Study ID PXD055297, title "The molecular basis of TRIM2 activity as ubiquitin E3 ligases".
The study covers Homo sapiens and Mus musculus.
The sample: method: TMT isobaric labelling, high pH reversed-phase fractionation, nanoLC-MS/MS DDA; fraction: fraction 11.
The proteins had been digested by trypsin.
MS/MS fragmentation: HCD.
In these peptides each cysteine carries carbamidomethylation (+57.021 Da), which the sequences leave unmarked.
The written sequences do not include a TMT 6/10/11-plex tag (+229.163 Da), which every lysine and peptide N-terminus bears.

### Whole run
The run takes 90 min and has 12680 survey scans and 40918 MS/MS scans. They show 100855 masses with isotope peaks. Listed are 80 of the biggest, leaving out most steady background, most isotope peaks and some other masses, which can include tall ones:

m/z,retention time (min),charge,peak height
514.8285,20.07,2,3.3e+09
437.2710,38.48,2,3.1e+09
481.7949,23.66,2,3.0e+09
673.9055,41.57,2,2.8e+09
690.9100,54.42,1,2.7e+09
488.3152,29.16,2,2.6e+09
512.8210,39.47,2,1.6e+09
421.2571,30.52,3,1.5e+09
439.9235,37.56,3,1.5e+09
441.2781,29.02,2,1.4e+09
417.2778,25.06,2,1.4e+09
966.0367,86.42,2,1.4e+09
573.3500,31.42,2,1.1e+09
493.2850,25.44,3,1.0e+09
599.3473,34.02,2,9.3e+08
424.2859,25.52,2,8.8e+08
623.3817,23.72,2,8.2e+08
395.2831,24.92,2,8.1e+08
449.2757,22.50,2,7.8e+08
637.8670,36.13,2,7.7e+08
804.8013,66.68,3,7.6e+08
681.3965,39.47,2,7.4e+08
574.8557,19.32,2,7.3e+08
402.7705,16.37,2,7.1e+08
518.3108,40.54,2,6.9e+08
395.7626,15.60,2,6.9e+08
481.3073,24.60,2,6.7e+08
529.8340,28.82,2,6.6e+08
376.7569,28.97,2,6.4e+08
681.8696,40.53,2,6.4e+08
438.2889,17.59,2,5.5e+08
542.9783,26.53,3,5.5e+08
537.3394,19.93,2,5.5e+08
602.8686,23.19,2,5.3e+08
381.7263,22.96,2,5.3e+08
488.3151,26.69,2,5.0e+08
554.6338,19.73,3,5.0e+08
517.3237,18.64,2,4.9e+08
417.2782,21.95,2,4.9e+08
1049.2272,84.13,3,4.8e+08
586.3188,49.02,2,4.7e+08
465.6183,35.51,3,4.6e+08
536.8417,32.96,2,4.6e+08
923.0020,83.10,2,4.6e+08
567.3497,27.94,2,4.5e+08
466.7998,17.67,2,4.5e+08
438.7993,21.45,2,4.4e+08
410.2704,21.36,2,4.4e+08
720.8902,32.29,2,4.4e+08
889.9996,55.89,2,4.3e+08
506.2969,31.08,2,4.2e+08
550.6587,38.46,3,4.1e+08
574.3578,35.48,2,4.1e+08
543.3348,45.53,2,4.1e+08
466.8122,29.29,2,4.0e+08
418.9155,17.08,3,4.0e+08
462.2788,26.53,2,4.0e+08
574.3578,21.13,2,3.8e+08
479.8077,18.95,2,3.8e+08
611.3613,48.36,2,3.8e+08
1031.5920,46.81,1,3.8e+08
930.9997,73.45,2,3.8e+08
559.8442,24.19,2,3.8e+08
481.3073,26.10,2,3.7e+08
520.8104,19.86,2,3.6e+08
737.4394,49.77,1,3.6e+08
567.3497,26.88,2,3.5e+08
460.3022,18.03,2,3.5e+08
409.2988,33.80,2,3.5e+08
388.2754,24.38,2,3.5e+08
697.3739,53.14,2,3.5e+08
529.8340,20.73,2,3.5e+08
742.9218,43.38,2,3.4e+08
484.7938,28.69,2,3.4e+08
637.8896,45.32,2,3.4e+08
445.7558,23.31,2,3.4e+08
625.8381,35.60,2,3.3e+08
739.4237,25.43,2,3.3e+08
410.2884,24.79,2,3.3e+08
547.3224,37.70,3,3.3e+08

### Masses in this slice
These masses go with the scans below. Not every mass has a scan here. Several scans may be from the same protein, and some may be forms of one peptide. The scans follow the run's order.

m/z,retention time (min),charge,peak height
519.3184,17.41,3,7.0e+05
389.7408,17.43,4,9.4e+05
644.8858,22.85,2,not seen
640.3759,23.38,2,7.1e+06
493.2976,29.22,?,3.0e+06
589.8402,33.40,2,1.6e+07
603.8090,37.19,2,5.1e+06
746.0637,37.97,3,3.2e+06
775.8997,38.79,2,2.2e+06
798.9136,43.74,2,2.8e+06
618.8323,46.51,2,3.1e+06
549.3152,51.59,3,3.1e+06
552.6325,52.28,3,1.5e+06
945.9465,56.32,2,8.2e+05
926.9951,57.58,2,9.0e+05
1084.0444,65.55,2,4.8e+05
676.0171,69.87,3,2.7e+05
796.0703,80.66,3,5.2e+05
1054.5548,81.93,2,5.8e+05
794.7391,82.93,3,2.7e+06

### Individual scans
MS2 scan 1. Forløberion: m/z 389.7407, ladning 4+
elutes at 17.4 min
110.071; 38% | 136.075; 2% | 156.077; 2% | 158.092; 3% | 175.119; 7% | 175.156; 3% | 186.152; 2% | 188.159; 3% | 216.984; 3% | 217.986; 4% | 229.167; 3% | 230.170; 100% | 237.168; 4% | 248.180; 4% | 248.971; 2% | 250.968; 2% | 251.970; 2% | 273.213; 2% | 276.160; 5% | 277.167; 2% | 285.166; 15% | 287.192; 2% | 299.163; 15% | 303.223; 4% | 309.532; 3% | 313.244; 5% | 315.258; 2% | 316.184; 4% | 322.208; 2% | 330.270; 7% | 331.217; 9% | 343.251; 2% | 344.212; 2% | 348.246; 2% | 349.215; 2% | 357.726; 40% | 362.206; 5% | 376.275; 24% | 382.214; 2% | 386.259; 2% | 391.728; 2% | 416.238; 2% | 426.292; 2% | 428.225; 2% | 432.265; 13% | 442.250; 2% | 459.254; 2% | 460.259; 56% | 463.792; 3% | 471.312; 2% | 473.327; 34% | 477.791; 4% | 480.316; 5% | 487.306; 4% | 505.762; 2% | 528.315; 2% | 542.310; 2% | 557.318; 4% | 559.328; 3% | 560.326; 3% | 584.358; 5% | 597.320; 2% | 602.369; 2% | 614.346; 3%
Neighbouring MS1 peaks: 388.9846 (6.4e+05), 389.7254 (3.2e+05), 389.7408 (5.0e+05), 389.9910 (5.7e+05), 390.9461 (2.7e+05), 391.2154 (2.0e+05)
First choice: TEHKEPK - 99%
What each peak is: y1 = 376.275 | y2 = 473.327 | y2 2+ = 237.168 | y3 = 602.369 | y4 2+ = 480.316 | b1 = 331.217 | b2 = 460.259 | b3 = 597.320 | b3 2+ = 299.163 | b4 2+ = 477.791 | b5 2+ = 542.310 | y3-H2O = 584.358 | y4-H2O 2+ = 471.312 | b2-H2O = 442.250 | a1 = 303.223 | a2 = 432.265 | internal KE = 487.306 | imm(H) = 110.071 | whole tag = 230.170

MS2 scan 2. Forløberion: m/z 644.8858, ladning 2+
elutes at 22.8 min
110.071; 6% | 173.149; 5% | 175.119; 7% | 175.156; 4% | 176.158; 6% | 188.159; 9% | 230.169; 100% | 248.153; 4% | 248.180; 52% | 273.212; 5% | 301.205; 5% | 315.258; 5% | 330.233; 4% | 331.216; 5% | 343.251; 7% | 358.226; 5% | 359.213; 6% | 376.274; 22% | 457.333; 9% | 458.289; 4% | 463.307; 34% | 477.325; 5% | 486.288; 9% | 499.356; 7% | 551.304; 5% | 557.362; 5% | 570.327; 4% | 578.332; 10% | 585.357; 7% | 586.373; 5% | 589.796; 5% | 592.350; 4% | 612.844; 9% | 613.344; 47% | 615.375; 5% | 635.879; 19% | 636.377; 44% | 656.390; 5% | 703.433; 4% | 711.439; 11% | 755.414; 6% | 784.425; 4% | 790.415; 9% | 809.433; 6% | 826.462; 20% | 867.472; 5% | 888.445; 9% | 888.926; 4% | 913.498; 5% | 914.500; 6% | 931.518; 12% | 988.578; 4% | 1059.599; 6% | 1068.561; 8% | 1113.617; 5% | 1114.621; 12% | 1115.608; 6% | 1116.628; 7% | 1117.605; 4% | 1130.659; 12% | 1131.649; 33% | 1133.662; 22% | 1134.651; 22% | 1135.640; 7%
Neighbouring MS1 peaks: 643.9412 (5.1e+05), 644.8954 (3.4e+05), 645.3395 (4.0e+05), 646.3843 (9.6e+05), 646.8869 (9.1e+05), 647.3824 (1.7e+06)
First choice: LRPDDSK - 90%
What each peak is: y1 = 376.274 | y2 = 463.307 | y3 = 578.332 | y5 = 790.415 | b1 = 343.251 | b2 = 499.356 | b4 = 711.439 | b5 = 826.462 | b6 = 913.498 | b5-NH3 = 809.433 | a1 = 315.258 | prec-H2O 2+ = 635.879 | prec-NH3 2+ = 636.377 | whole tag = 230.169 | b6 isotope = 914.500

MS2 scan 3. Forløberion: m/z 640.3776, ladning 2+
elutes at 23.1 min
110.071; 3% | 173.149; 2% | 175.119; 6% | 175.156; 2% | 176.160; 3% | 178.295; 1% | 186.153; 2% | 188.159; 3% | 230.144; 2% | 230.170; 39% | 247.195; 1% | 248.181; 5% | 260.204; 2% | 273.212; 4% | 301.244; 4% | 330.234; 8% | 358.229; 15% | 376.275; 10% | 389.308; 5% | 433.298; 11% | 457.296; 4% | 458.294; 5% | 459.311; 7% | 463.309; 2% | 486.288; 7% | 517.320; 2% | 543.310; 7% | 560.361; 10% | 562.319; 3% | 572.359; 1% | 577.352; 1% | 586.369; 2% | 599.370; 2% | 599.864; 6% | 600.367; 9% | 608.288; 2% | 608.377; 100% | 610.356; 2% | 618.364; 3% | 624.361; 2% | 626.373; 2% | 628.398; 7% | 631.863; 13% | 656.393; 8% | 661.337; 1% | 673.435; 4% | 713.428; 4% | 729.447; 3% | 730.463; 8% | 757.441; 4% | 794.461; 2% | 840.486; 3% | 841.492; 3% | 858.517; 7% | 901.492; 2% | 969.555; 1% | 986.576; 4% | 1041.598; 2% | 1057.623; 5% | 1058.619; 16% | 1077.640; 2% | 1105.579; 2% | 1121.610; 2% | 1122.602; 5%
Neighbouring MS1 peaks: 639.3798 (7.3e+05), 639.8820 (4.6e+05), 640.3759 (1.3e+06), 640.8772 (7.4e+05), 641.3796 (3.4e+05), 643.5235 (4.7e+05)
First choice: QQGITM(+15.99)K - 99%
What each peak is: y1 = 376.275 | y3 = 624.361 | y5 = 794.461 | b1 = 358.229 | b2 = 486.288 | b3 = 543.310 | b4 = 656.393 | b5 = 757.441 | y2-CH4SO = 459.311 | y3-CH4SO = 560.361 | y5-CH4SO = 730.463 | a1 = 330.234 | a2 = 458.294 | a4 = 628.398 | a5 = 729.447 | prec-CH4SO 2+ = 608.377 | prec-NH3 2+ = 631.863 | whole tag = 230.170

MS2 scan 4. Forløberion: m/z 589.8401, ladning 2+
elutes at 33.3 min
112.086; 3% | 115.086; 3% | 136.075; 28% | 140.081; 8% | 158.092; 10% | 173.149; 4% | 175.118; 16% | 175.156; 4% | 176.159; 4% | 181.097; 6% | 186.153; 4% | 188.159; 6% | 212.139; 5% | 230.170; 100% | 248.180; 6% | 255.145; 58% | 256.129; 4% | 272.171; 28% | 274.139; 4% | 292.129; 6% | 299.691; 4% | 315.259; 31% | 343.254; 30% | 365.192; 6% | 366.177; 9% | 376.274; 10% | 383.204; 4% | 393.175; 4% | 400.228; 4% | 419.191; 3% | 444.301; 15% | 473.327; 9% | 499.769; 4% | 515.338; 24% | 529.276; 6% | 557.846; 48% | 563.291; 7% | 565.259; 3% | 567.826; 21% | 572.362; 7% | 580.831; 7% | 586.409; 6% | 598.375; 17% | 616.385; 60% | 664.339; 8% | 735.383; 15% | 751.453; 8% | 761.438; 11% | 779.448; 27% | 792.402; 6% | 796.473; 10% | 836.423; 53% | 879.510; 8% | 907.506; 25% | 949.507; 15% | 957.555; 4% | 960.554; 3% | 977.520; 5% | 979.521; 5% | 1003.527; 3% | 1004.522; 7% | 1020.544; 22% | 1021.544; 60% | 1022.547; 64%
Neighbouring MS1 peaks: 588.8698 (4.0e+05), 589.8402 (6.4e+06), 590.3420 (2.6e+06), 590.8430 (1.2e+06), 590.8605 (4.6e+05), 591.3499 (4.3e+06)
First choice: ITATYQPR - 99%
What each peak is: y1 = 175.118 | y2 = 272.171 | y3 = 400.228 | y4 = 563.291 | y5 = 664.339 | y6 = 735.383 | y7 = 836.423 | b1 = 343.254 | b2 = 444.301 | b3 = 515.338 | b4 = 616.385 | b5 = 779.448 | b6 = 907.506 | y1-NH3 = 158.092 | y2-NH3 = 255.145 | y3-NH3 = 383.204 | b4-H2O = 598.375 | b5-H2O = 761.438 | a1 = 315.259 | a5 = 751.453 | a6 = 879.510 | prec-H2O 2+ = 580.831 | internal TAT-H2O = 256.129 | internal TAT = 274.139 | internal YQ = 292.129 | internal TYQ = 393.175 | imm(R-NH3) = 112.086 | imm(Y) = 136.075 | whole tag = 230.170

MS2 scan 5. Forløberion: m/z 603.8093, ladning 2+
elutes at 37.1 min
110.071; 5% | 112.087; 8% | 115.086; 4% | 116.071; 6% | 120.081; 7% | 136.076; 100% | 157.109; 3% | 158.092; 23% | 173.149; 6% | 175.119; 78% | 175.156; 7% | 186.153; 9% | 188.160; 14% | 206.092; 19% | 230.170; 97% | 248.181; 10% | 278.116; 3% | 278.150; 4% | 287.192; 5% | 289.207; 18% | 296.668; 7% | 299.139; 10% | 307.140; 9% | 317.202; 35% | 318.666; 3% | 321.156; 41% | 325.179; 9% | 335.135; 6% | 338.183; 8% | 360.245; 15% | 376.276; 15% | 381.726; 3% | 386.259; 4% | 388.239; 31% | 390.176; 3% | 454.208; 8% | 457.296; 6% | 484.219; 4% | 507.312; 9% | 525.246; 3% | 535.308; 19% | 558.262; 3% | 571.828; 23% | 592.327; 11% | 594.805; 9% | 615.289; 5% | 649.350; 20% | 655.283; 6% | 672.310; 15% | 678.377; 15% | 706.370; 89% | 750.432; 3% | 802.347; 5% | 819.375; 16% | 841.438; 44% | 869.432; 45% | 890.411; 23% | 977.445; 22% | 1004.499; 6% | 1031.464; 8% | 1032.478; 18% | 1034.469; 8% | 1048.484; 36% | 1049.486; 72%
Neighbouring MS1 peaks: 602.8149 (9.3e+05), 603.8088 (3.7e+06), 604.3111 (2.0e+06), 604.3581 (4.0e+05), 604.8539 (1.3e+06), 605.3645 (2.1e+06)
First choice: SAFGGGYYR - 99%
What each peak is: y1 = 175.119 | y2 = 338.183 | y4 = 558.262 | y5 = 615.289 | y6 = 672.310 | y7 = 819.375 | y8 = 890.411 | b1 = 317.202 | b2 = 388.239 | b3 = 535.308 | b4 = 592.327 | b5 = 649.350 | b6 = 706.370 | b7 = 869.432 | y1-H2O = 157.109 | y1-NH3 = 158.092 | y2-NH3 = 321.156 | y3-NH3 = 484.219 | y6-NH3 = 655.283 | y7-NH3 = 802.347 | a1 = 289.207 | a2 = 360.245 | a3 = 507.312 | a6 = 678.377 | a7 = 841.438 | prec-H2O 2+ = 594.805 | internal GGGY = 335.135 | imm(R-NH3) = 112.087 | imm(F) = 120.081 | imm(Y) = 136.076 | whole tag = 230.170

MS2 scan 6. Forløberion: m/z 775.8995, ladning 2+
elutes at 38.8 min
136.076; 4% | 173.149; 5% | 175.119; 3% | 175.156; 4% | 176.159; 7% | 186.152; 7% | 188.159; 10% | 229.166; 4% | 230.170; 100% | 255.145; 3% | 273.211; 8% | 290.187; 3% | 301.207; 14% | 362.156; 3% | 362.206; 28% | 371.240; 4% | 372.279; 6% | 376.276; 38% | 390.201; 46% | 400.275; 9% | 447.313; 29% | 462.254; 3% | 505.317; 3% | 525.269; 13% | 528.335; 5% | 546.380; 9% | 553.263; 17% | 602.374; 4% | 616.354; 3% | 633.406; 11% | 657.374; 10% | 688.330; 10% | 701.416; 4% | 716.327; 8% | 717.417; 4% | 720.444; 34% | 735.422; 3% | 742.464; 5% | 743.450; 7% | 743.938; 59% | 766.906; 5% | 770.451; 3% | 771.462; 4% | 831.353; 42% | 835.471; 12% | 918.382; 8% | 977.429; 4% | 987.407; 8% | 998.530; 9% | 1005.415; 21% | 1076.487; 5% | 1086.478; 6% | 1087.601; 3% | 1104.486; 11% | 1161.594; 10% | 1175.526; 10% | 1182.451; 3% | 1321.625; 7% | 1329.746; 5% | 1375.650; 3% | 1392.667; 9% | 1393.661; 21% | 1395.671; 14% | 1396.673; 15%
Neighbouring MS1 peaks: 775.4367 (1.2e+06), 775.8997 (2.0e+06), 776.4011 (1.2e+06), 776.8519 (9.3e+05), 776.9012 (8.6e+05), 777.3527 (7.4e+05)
First choice: CYYDSSVAK - 99%
What each peak is: y1 = 376.276 | y2 = 447.313 | y3 = 546.380 | y4 = 633.406 | y5 = 720.444 | y6 = 835.471 | y7 = 998.530 | y8 = 1161.594 | b1 = 390.201 | b2 = 553.263 | b3 = 716.327 | b4 = 831.353 | b5 = 918.382 | b6 = 1005.415 | b7 = 1104.486 | b8 = 1175.526 | b6-H2O = 987.407 | b7-H2O = 1086.478 | a1 = 362.206 | a2 = 525.269 | a3 = 688.330 | a6 = 977.429 | a7 = 1076.487 | imm(Y) = 136.076 | whole tag = 230.170

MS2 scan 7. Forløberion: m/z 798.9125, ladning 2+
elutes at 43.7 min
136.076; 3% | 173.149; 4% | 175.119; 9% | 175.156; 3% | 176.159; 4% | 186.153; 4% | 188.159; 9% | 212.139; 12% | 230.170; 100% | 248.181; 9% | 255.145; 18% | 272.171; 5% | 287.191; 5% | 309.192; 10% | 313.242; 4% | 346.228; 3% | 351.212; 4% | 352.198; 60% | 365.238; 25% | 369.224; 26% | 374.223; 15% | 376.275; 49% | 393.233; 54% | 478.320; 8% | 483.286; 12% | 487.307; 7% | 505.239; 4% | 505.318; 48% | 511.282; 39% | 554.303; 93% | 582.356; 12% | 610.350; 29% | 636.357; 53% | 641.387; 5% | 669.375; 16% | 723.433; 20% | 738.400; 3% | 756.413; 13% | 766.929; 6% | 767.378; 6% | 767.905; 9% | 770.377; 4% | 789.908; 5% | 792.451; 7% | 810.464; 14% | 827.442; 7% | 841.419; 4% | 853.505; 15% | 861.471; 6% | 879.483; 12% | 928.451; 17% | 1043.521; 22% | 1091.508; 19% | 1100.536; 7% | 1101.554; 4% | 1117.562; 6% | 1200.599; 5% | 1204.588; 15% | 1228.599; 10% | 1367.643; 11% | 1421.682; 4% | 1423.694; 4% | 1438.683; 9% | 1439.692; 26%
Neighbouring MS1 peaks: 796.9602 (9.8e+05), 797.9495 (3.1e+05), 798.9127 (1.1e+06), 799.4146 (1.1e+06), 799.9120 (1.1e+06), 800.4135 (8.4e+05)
First choice: YLYSATDGQPPR - 99%
What each peak is: y1 = 175.119 | y2 = 272.171 | y3 = 369.224 | y5 = 554.303 | y7 = 770.377 | y8 = 841.419 | y9 = 928.451 | y10 = 1091.508 | y11 = 1204.588 | b1 = 393.233 | b3 = 669.375 | b4 = 756.413 | b5 = 827.442 | b7 = 1043.521 | b8 = 1100.536 | b9 = 1228.599 | y2-NH3 = 255.145 | y3-H2O = 351.212 | y3-NH3 = 352.198 | b4-H2O = 738.400 | a1 = 365.238 | a2 = 478.320 | a3 = 641.387 | a9 = 1200.599 | prec-H2O 2+ = 789.908 | imm(Y) = 136.076 | whole tag = 230.170

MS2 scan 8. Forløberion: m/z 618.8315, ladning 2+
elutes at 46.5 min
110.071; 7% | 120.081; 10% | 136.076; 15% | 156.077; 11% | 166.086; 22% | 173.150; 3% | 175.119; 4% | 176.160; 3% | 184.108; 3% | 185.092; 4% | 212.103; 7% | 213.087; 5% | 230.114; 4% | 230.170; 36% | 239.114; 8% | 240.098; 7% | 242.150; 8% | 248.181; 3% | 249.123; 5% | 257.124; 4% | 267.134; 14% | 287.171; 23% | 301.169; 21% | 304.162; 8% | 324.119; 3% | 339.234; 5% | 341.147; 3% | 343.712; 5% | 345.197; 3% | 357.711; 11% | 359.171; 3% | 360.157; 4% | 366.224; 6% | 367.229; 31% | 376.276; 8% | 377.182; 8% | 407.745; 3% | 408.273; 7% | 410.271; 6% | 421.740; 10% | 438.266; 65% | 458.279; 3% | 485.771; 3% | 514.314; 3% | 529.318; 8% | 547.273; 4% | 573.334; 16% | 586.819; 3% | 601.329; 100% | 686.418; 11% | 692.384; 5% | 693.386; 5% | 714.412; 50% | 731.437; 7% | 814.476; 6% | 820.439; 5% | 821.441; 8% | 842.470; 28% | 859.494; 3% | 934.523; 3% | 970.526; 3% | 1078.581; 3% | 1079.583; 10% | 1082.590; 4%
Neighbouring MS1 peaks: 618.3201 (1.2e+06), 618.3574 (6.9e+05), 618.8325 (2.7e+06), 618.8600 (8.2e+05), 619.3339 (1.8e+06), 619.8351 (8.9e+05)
First choice: HAYLQQTF - 99%
What each peak is: y1 = 166.086 | y2 = 267.134 | b1 = 367.229 | b2 = 438.266 | b3 = 601.329 | b4 = 714.412 | b4 2+ = 357.711 | b5 = 842.470 | b5 2+ = 421.740 | b6 = 970.526 | b6 2+ = 485.771 | y2-H2O = 249.123 | y3-H2O = 377.182 | a1 = 339.234 | a2 = 410.271 | a3 = 573.334 | a4 = 686.418 | a5 = 814.476 | internal QT-H2O = 212.103 | internal QT = 230.114 | internal LQ = 242.150 | internal QQ = 257.124 | imm(H) = 110.071 | imm(F) = 120.081 | imm(Y) = 136.076 | whole tag = 230.170

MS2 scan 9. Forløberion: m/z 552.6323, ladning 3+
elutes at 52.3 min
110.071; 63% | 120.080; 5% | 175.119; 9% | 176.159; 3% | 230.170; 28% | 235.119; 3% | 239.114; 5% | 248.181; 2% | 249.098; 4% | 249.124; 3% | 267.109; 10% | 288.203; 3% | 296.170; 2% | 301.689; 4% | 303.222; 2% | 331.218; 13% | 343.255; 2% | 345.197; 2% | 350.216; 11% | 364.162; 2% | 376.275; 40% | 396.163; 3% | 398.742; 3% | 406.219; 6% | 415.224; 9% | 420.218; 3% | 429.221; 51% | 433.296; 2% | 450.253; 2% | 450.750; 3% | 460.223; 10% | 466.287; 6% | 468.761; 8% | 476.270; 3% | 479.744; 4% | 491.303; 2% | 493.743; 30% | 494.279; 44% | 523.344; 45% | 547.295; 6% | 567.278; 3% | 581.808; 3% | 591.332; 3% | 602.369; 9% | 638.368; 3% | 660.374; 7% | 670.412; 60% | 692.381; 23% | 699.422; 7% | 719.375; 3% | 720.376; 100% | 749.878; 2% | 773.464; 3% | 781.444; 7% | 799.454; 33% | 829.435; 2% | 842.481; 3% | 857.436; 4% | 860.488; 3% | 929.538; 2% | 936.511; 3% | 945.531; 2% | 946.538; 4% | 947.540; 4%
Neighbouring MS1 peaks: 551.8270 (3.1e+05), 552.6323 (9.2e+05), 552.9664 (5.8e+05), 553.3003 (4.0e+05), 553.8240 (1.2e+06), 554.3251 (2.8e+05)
First choice: TYPEHEFFK - 99%
What each peak is: y1 = 376.275 | y2 = 523.344 | y3 = 670.412 | y4 = 799.454 | y5 = 936.511 | y5 2+ = 468.761 | y7 2+ = 581.808 | b1 = 331.218 | b2 = 494.279 | b3 = 591.332 | b4 = 720.376 | b5 = 857.436 | b5 2+ = 429.221 | b6 2+ = 493.743 | b7 2+ = 567.278 | y4-H2O = 781.444 | b2-H2O = 476.270 | b5-H2O 2+ = 420.218 | a1 = 303.222 | a2 = 466.287 | a4 = 692.381 | a5 = 829.435 | internal EH-CO = 239.114 | internal EH-H2O = 249.098 | internal EH = 267.109 | internal PEH = 364.162 | imm(H) = 110.071 | imm(F) = 120.080 | whole tag = 230.170

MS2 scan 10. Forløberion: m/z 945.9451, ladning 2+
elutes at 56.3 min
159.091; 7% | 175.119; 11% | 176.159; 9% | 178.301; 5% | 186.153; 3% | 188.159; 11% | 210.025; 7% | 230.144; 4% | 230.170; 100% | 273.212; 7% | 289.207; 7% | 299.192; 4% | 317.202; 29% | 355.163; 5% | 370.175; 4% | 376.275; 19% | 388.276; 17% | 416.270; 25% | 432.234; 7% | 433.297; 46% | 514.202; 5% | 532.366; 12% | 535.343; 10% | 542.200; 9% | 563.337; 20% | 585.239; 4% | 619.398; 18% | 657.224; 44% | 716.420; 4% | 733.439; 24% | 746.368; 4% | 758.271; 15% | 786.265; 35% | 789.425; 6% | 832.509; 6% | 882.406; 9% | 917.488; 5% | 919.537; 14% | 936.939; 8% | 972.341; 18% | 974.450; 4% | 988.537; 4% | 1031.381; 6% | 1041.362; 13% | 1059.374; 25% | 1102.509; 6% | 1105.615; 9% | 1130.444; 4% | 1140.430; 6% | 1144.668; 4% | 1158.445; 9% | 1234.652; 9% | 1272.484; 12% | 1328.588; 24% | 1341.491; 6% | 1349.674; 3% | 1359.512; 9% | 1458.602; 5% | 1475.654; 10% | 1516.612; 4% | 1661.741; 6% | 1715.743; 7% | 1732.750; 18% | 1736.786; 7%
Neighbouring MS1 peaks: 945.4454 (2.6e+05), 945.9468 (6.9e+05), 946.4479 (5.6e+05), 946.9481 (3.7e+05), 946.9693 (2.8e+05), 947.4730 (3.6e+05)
First choice: unassigned

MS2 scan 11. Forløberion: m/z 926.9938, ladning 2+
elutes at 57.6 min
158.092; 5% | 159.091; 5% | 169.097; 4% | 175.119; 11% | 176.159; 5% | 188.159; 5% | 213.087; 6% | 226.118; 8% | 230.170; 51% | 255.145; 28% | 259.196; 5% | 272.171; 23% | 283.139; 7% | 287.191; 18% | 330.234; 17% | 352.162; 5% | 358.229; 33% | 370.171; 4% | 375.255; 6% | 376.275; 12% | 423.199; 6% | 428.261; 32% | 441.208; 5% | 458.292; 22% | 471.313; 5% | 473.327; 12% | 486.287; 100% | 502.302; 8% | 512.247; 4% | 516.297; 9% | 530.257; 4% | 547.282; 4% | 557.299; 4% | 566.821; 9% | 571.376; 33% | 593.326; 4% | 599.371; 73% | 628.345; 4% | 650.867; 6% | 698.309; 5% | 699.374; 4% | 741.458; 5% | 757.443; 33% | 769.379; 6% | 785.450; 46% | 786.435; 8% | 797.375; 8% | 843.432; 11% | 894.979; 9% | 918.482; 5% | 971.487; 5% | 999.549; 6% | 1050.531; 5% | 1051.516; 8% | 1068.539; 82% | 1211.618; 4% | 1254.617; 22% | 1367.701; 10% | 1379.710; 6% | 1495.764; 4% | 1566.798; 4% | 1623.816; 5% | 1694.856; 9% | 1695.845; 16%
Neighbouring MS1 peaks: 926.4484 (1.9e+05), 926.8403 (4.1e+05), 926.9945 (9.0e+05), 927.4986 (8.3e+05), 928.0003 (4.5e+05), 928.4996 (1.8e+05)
First choice: GAQLWPQGSAAEGVPR - 99%
What each peak is: y1 = 175.119 | y2 = 272.171 | y4 = 428.261 | y5 = 557.299 | y6 = 628.345 | y7 = 699.374 | y9 = 843.432 | y10 = 971.487 | y11 = 1068.539 | y12 = 1254.617 | y13 = 1367.701 | y14 = 1495.764 | y15 = 1566.798 | b1 = 287.191 | b2 = 358.229 | b3 = 486.287 | b4 = 599.371 | b5 = 785.450 | y1-NH3 = 158.092 | y2-NH3 = 255.145 | y8-NH3 = 769.379 | y11-H2O = 1050.531 | y11-NH3 = 1051.516 | a1 = 259.196 | a2 = 330.234 | a3 = 458.292 | a4 = 571.376 | prec-NH3 2+ = 918.482 | internal PQ = 226.118 | internal PQG = 283.139 | internal PQGS = 370.171 | internal PQGSA = 441.208 | internal PQGSAA = 512.247 | imm(W) = 159.091 | whole tag = 230.170

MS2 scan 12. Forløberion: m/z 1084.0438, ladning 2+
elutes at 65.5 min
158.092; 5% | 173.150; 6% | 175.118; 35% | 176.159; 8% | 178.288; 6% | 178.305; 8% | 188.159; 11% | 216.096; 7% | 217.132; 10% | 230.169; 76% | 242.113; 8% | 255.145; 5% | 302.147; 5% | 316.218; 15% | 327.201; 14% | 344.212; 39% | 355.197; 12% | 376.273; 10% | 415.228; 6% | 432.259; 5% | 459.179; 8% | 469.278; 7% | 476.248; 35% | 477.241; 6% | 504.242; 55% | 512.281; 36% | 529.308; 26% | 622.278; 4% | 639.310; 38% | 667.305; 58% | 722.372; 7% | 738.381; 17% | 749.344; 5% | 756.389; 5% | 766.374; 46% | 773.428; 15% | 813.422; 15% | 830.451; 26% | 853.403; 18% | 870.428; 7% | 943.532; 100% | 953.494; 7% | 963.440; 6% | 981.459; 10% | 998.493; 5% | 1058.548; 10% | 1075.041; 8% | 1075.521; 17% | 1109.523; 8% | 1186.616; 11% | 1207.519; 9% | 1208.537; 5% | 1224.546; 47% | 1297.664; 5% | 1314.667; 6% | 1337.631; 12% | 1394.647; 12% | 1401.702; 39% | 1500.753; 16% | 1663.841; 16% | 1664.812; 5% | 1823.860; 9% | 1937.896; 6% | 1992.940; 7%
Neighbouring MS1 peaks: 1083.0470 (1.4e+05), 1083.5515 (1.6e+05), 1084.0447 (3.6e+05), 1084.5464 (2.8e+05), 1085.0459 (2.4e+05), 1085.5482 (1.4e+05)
First choice: NCYVSQQDLGPFPSGIR - 99%
What each peak is: y1 = 175.118 | y4 = 432.259 | y5 = 529.308 | y7 = 773.428 | y8 = 830.451 | y9 = 943.532 | y10 = 1058.548 | y11 = 1186.616 | y12 = 1314.667 | y13 = 1401.702 | y15 = 1663.841 | y16 = 1823.860 | b1 = 344.212 | b2 = 504.242 | b3 = 667.305 | b4 = 766.374 | b5 = 853.403 | b6 = 981.459 | b7 = 1109.523 | b8 = 1224.546 | b9 = 1337.631 | b10 = 1394.647 | b16 = 1992.940 | y1-NH3 = 158.092 | y4-NH3 = 415.228 | y5-NH3 = 512.281 | y8-NH3 = 813.422 | y12-NH3 = 1297.664 | b4-NH3 = 749.344 | b6-H2O = 963.440 | b8-NH3 = 1207.519 | a1 = 316.218 | a2 = 476.248 | a3 = 639.310 | a4 = 738.381 | prec-H2O 2+ = 1075.041 | prec-NH3 2+ = 1075.521 | internal SQ = 216.096 | internal PSG = 242.113 | internal GPF = 302.147 | internal PSGI = 355.197 | internal SQQD = 459.179 | whole tag = 230.169

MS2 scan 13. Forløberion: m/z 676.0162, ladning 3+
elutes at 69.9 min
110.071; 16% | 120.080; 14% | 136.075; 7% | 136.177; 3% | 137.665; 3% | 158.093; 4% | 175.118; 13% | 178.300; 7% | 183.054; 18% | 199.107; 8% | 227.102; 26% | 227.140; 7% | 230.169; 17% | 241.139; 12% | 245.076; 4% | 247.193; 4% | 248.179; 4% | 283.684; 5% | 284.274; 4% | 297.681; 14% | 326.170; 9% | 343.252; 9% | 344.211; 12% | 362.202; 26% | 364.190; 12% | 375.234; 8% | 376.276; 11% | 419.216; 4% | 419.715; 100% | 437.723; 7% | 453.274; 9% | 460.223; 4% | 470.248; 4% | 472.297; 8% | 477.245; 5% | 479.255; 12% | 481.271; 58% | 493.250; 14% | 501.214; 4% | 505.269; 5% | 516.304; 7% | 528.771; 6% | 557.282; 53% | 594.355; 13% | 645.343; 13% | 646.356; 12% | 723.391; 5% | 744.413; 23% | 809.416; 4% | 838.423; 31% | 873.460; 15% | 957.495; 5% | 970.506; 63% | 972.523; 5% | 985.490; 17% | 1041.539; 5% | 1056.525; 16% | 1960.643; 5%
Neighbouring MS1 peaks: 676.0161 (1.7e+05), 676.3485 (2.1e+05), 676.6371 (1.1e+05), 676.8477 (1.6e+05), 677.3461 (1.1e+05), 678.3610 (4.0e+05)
First choice: no peptide assigned

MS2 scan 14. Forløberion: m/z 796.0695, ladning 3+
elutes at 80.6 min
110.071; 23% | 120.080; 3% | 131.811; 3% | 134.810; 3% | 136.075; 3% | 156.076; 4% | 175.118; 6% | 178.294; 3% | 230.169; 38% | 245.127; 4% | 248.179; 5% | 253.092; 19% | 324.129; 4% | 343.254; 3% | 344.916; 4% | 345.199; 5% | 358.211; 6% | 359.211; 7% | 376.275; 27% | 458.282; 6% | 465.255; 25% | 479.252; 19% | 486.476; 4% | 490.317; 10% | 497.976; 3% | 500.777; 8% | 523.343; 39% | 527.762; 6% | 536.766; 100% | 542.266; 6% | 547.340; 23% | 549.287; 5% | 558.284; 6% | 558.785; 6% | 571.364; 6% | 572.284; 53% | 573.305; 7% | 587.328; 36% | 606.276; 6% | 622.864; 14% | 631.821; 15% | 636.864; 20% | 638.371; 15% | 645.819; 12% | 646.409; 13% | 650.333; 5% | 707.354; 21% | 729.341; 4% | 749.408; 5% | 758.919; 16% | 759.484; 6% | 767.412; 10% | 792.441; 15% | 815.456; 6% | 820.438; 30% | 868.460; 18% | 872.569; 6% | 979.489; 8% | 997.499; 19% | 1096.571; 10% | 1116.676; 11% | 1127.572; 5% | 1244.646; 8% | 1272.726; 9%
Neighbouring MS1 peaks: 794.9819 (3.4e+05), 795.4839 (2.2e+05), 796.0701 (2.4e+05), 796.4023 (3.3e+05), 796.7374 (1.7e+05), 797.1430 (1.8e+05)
First choice: EW(+3.99)TGLHDAFVETEDFK - 90%
What each peak is: y1 = 376.275 | y2 = 523.343 | y3 = 638.371 | y4 = 767.412 | y5 = 868.460 | y6 = 997.499 | y7 = 1096.571 | b1 = 359.211 | b2 = 549.287 | b3 = 650.333 | b4 = 707.354 | b5 = 820.438 | b6 2+ = 479.252 | b7 2+ = 536.766 | b8 2+ = 572.284 | b9 2+ = 645.819 | y4-H2O = 749.408 | y6-H2O = 979.489 | b7-H2O 2+ = 527.762 | a5 = 792.441 | internal HD = 253.092 | internal HDA = 324.129 | imm(H) = 110.071 | imm(F) = 120.080 | whole tag = 230.169

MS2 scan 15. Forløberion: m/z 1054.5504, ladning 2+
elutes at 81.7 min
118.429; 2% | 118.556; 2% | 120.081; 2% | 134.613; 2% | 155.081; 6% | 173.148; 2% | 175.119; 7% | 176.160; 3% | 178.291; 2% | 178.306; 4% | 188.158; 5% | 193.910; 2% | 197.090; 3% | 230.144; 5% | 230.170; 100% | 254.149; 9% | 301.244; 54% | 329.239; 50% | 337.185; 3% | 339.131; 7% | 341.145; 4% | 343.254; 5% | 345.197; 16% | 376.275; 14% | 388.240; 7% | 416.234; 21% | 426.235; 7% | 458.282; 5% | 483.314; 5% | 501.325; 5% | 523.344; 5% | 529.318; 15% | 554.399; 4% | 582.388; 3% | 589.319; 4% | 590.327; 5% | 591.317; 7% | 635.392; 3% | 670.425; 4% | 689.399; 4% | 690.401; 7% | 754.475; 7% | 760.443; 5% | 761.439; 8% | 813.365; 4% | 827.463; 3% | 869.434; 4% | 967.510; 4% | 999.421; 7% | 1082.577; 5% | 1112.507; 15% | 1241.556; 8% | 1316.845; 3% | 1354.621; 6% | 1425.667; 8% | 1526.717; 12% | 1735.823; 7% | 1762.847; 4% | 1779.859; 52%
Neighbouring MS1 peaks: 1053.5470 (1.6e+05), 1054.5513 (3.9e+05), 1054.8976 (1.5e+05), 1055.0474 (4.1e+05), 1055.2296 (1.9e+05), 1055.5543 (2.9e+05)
First choice: VPGVTAIELGEETCTFR - 99%
What each peak is: y1 = 175.119 | y6 = 813.365 | y8 = 999.421 | y9 = 1112.507 | y10 = 1241.556 | y11 = 1354.621 | y12 = 1425.667 | y13 = 1526.717 | y16 = 1779.859 | b1 = 329.239 | b3 = 483.314 | b4 = 582.388 | b6 = 754.475 | y16-NH3 = 1762.847 | a1 = 301.244 | internal PG = 155.081 | internal PGV = 254.149 | internal PGVTA = 426.235 | imm(F) = 120.081 | whole tag = 230.170

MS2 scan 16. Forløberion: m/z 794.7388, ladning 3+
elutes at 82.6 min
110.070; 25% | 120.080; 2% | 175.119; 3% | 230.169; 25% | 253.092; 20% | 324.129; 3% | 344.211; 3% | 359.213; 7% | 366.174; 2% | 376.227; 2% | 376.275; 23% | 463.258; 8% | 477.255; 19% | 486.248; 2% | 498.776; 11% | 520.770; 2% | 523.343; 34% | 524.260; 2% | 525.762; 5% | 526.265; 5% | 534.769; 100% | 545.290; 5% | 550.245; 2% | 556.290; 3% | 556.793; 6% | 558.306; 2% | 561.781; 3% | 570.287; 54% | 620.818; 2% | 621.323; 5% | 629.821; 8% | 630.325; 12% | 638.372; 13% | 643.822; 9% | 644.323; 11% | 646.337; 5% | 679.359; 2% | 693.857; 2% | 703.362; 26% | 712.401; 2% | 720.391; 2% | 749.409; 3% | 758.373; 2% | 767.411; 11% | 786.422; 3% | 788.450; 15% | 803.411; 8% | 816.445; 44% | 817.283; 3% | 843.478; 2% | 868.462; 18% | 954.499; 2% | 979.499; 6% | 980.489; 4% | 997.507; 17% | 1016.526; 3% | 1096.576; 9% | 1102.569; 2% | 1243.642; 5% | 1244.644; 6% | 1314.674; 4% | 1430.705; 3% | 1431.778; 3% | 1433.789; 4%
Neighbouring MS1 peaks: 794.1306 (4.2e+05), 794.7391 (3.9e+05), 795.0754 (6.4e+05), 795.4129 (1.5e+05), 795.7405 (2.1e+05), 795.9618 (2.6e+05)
Against scan 14, this peptide measures about 3.99 Da lighter. The peaks in common include scan 14's b1, y1, y2, y3, y4, y5, y6 and y7. Shifted by that mass, divided by the ion's charge: that scan's b2 to 545.290, b3 to 646.337, b4 to 703.362, b5 to 816.445, b6 2+ to 477.255.
First choice: EWTGLHDAFVETEDFK - 99%
What each peak is: y1 = 376.275 | y2 = 523.343 | y3 = 638.372 | y4 = 767.411 | y5 = 868.462 | y6 = 997.507 | y7 = 1096.576 | y8 = 1243.642 | y9 = 1314.674 | b1 = 359.213 | b2 = 545.290 | b3 = 646.337 | b4 = 703.362 | b5 = 816.445 | b6 2+ = 477.255 | b7 2+ = 534.769 | b8 2+ = 570.287 | b9 2+ = 643.822 | y4-H2O = 749.409 | y6-H2O = 979.499 | b7-H2O 2+ = 525.762 | a5 = 788.450 | internal HD = 253.092 | internal HDA = 324.129 | imm(H) = 110.070 | imm(F) = 120.080 | whole tag = 230.169 | b7-H2O 2+ isotope = 526.265 | b9 2+ isotope = 644.323 | y8 isotope = 1244.644

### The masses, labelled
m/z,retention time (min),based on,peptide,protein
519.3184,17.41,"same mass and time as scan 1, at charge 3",TEHKEPK,Chsy1
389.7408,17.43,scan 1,TEHKEPK,Chsy1
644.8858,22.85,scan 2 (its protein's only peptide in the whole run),LRPDDSK,Itgb3 (rests on one peptide)
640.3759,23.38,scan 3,QQGITM(+15.99)K,Lama1
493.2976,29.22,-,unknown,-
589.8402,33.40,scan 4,ITATYQPR,Lama1
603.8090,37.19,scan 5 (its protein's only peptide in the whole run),SAFGGGYYR,Dnajc19 (rests on one peptide)
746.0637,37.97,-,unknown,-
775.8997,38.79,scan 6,CYYDSSVAK,Lama1
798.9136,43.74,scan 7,YLYSATDGQPPR,Chsy1
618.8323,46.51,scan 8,HAYLQQTF,Chsy1
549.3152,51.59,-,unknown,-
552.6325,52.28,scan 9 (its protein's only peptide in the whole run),TYPEHEFFK,Evi5l (rests on one peptide)
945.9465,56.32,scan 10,unknown,-
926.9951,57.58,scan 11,GAQLWPQGSAAEGVPR,Chsy1
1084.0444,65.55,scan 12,NCYVSQQDLGPFPSGIR,Smpd2
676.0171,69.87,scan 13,unknown,-
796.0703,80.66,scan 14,EW(+3.99)TGLHDAFVETEDFK,Smpd2
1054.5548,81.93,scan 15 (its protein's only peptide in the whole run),VPGVTAIELGEETCTFR,Fxr2 (rests on one peptide)
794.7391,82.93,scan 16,EWTGLHDAFVETEDFK,Smpd2

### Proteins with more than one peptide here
- Scans 1, 7, 8 and 11: 4 peptides of Chondroitin sulfate synthase 1 (Chsy1, Q6ZQ11). These scans cover residues 66-81, 382-393, 469-476 and 523-529 of its 800 residues.
- Scans 3, 4 and 6: 3 peptides of Laminin subunit alpha-1 (Lama1, P19137). These scans cover residues 343-351, 1969-1975 and 2968-2975 of its 3083 residues.
- Scans 12, 14 and 16: 2 peptides of Sphingomyelin phosphodiesterase 2 (Smpd2, O70572). These scans cover residues 193-208 and 220-236 of its 419 residues.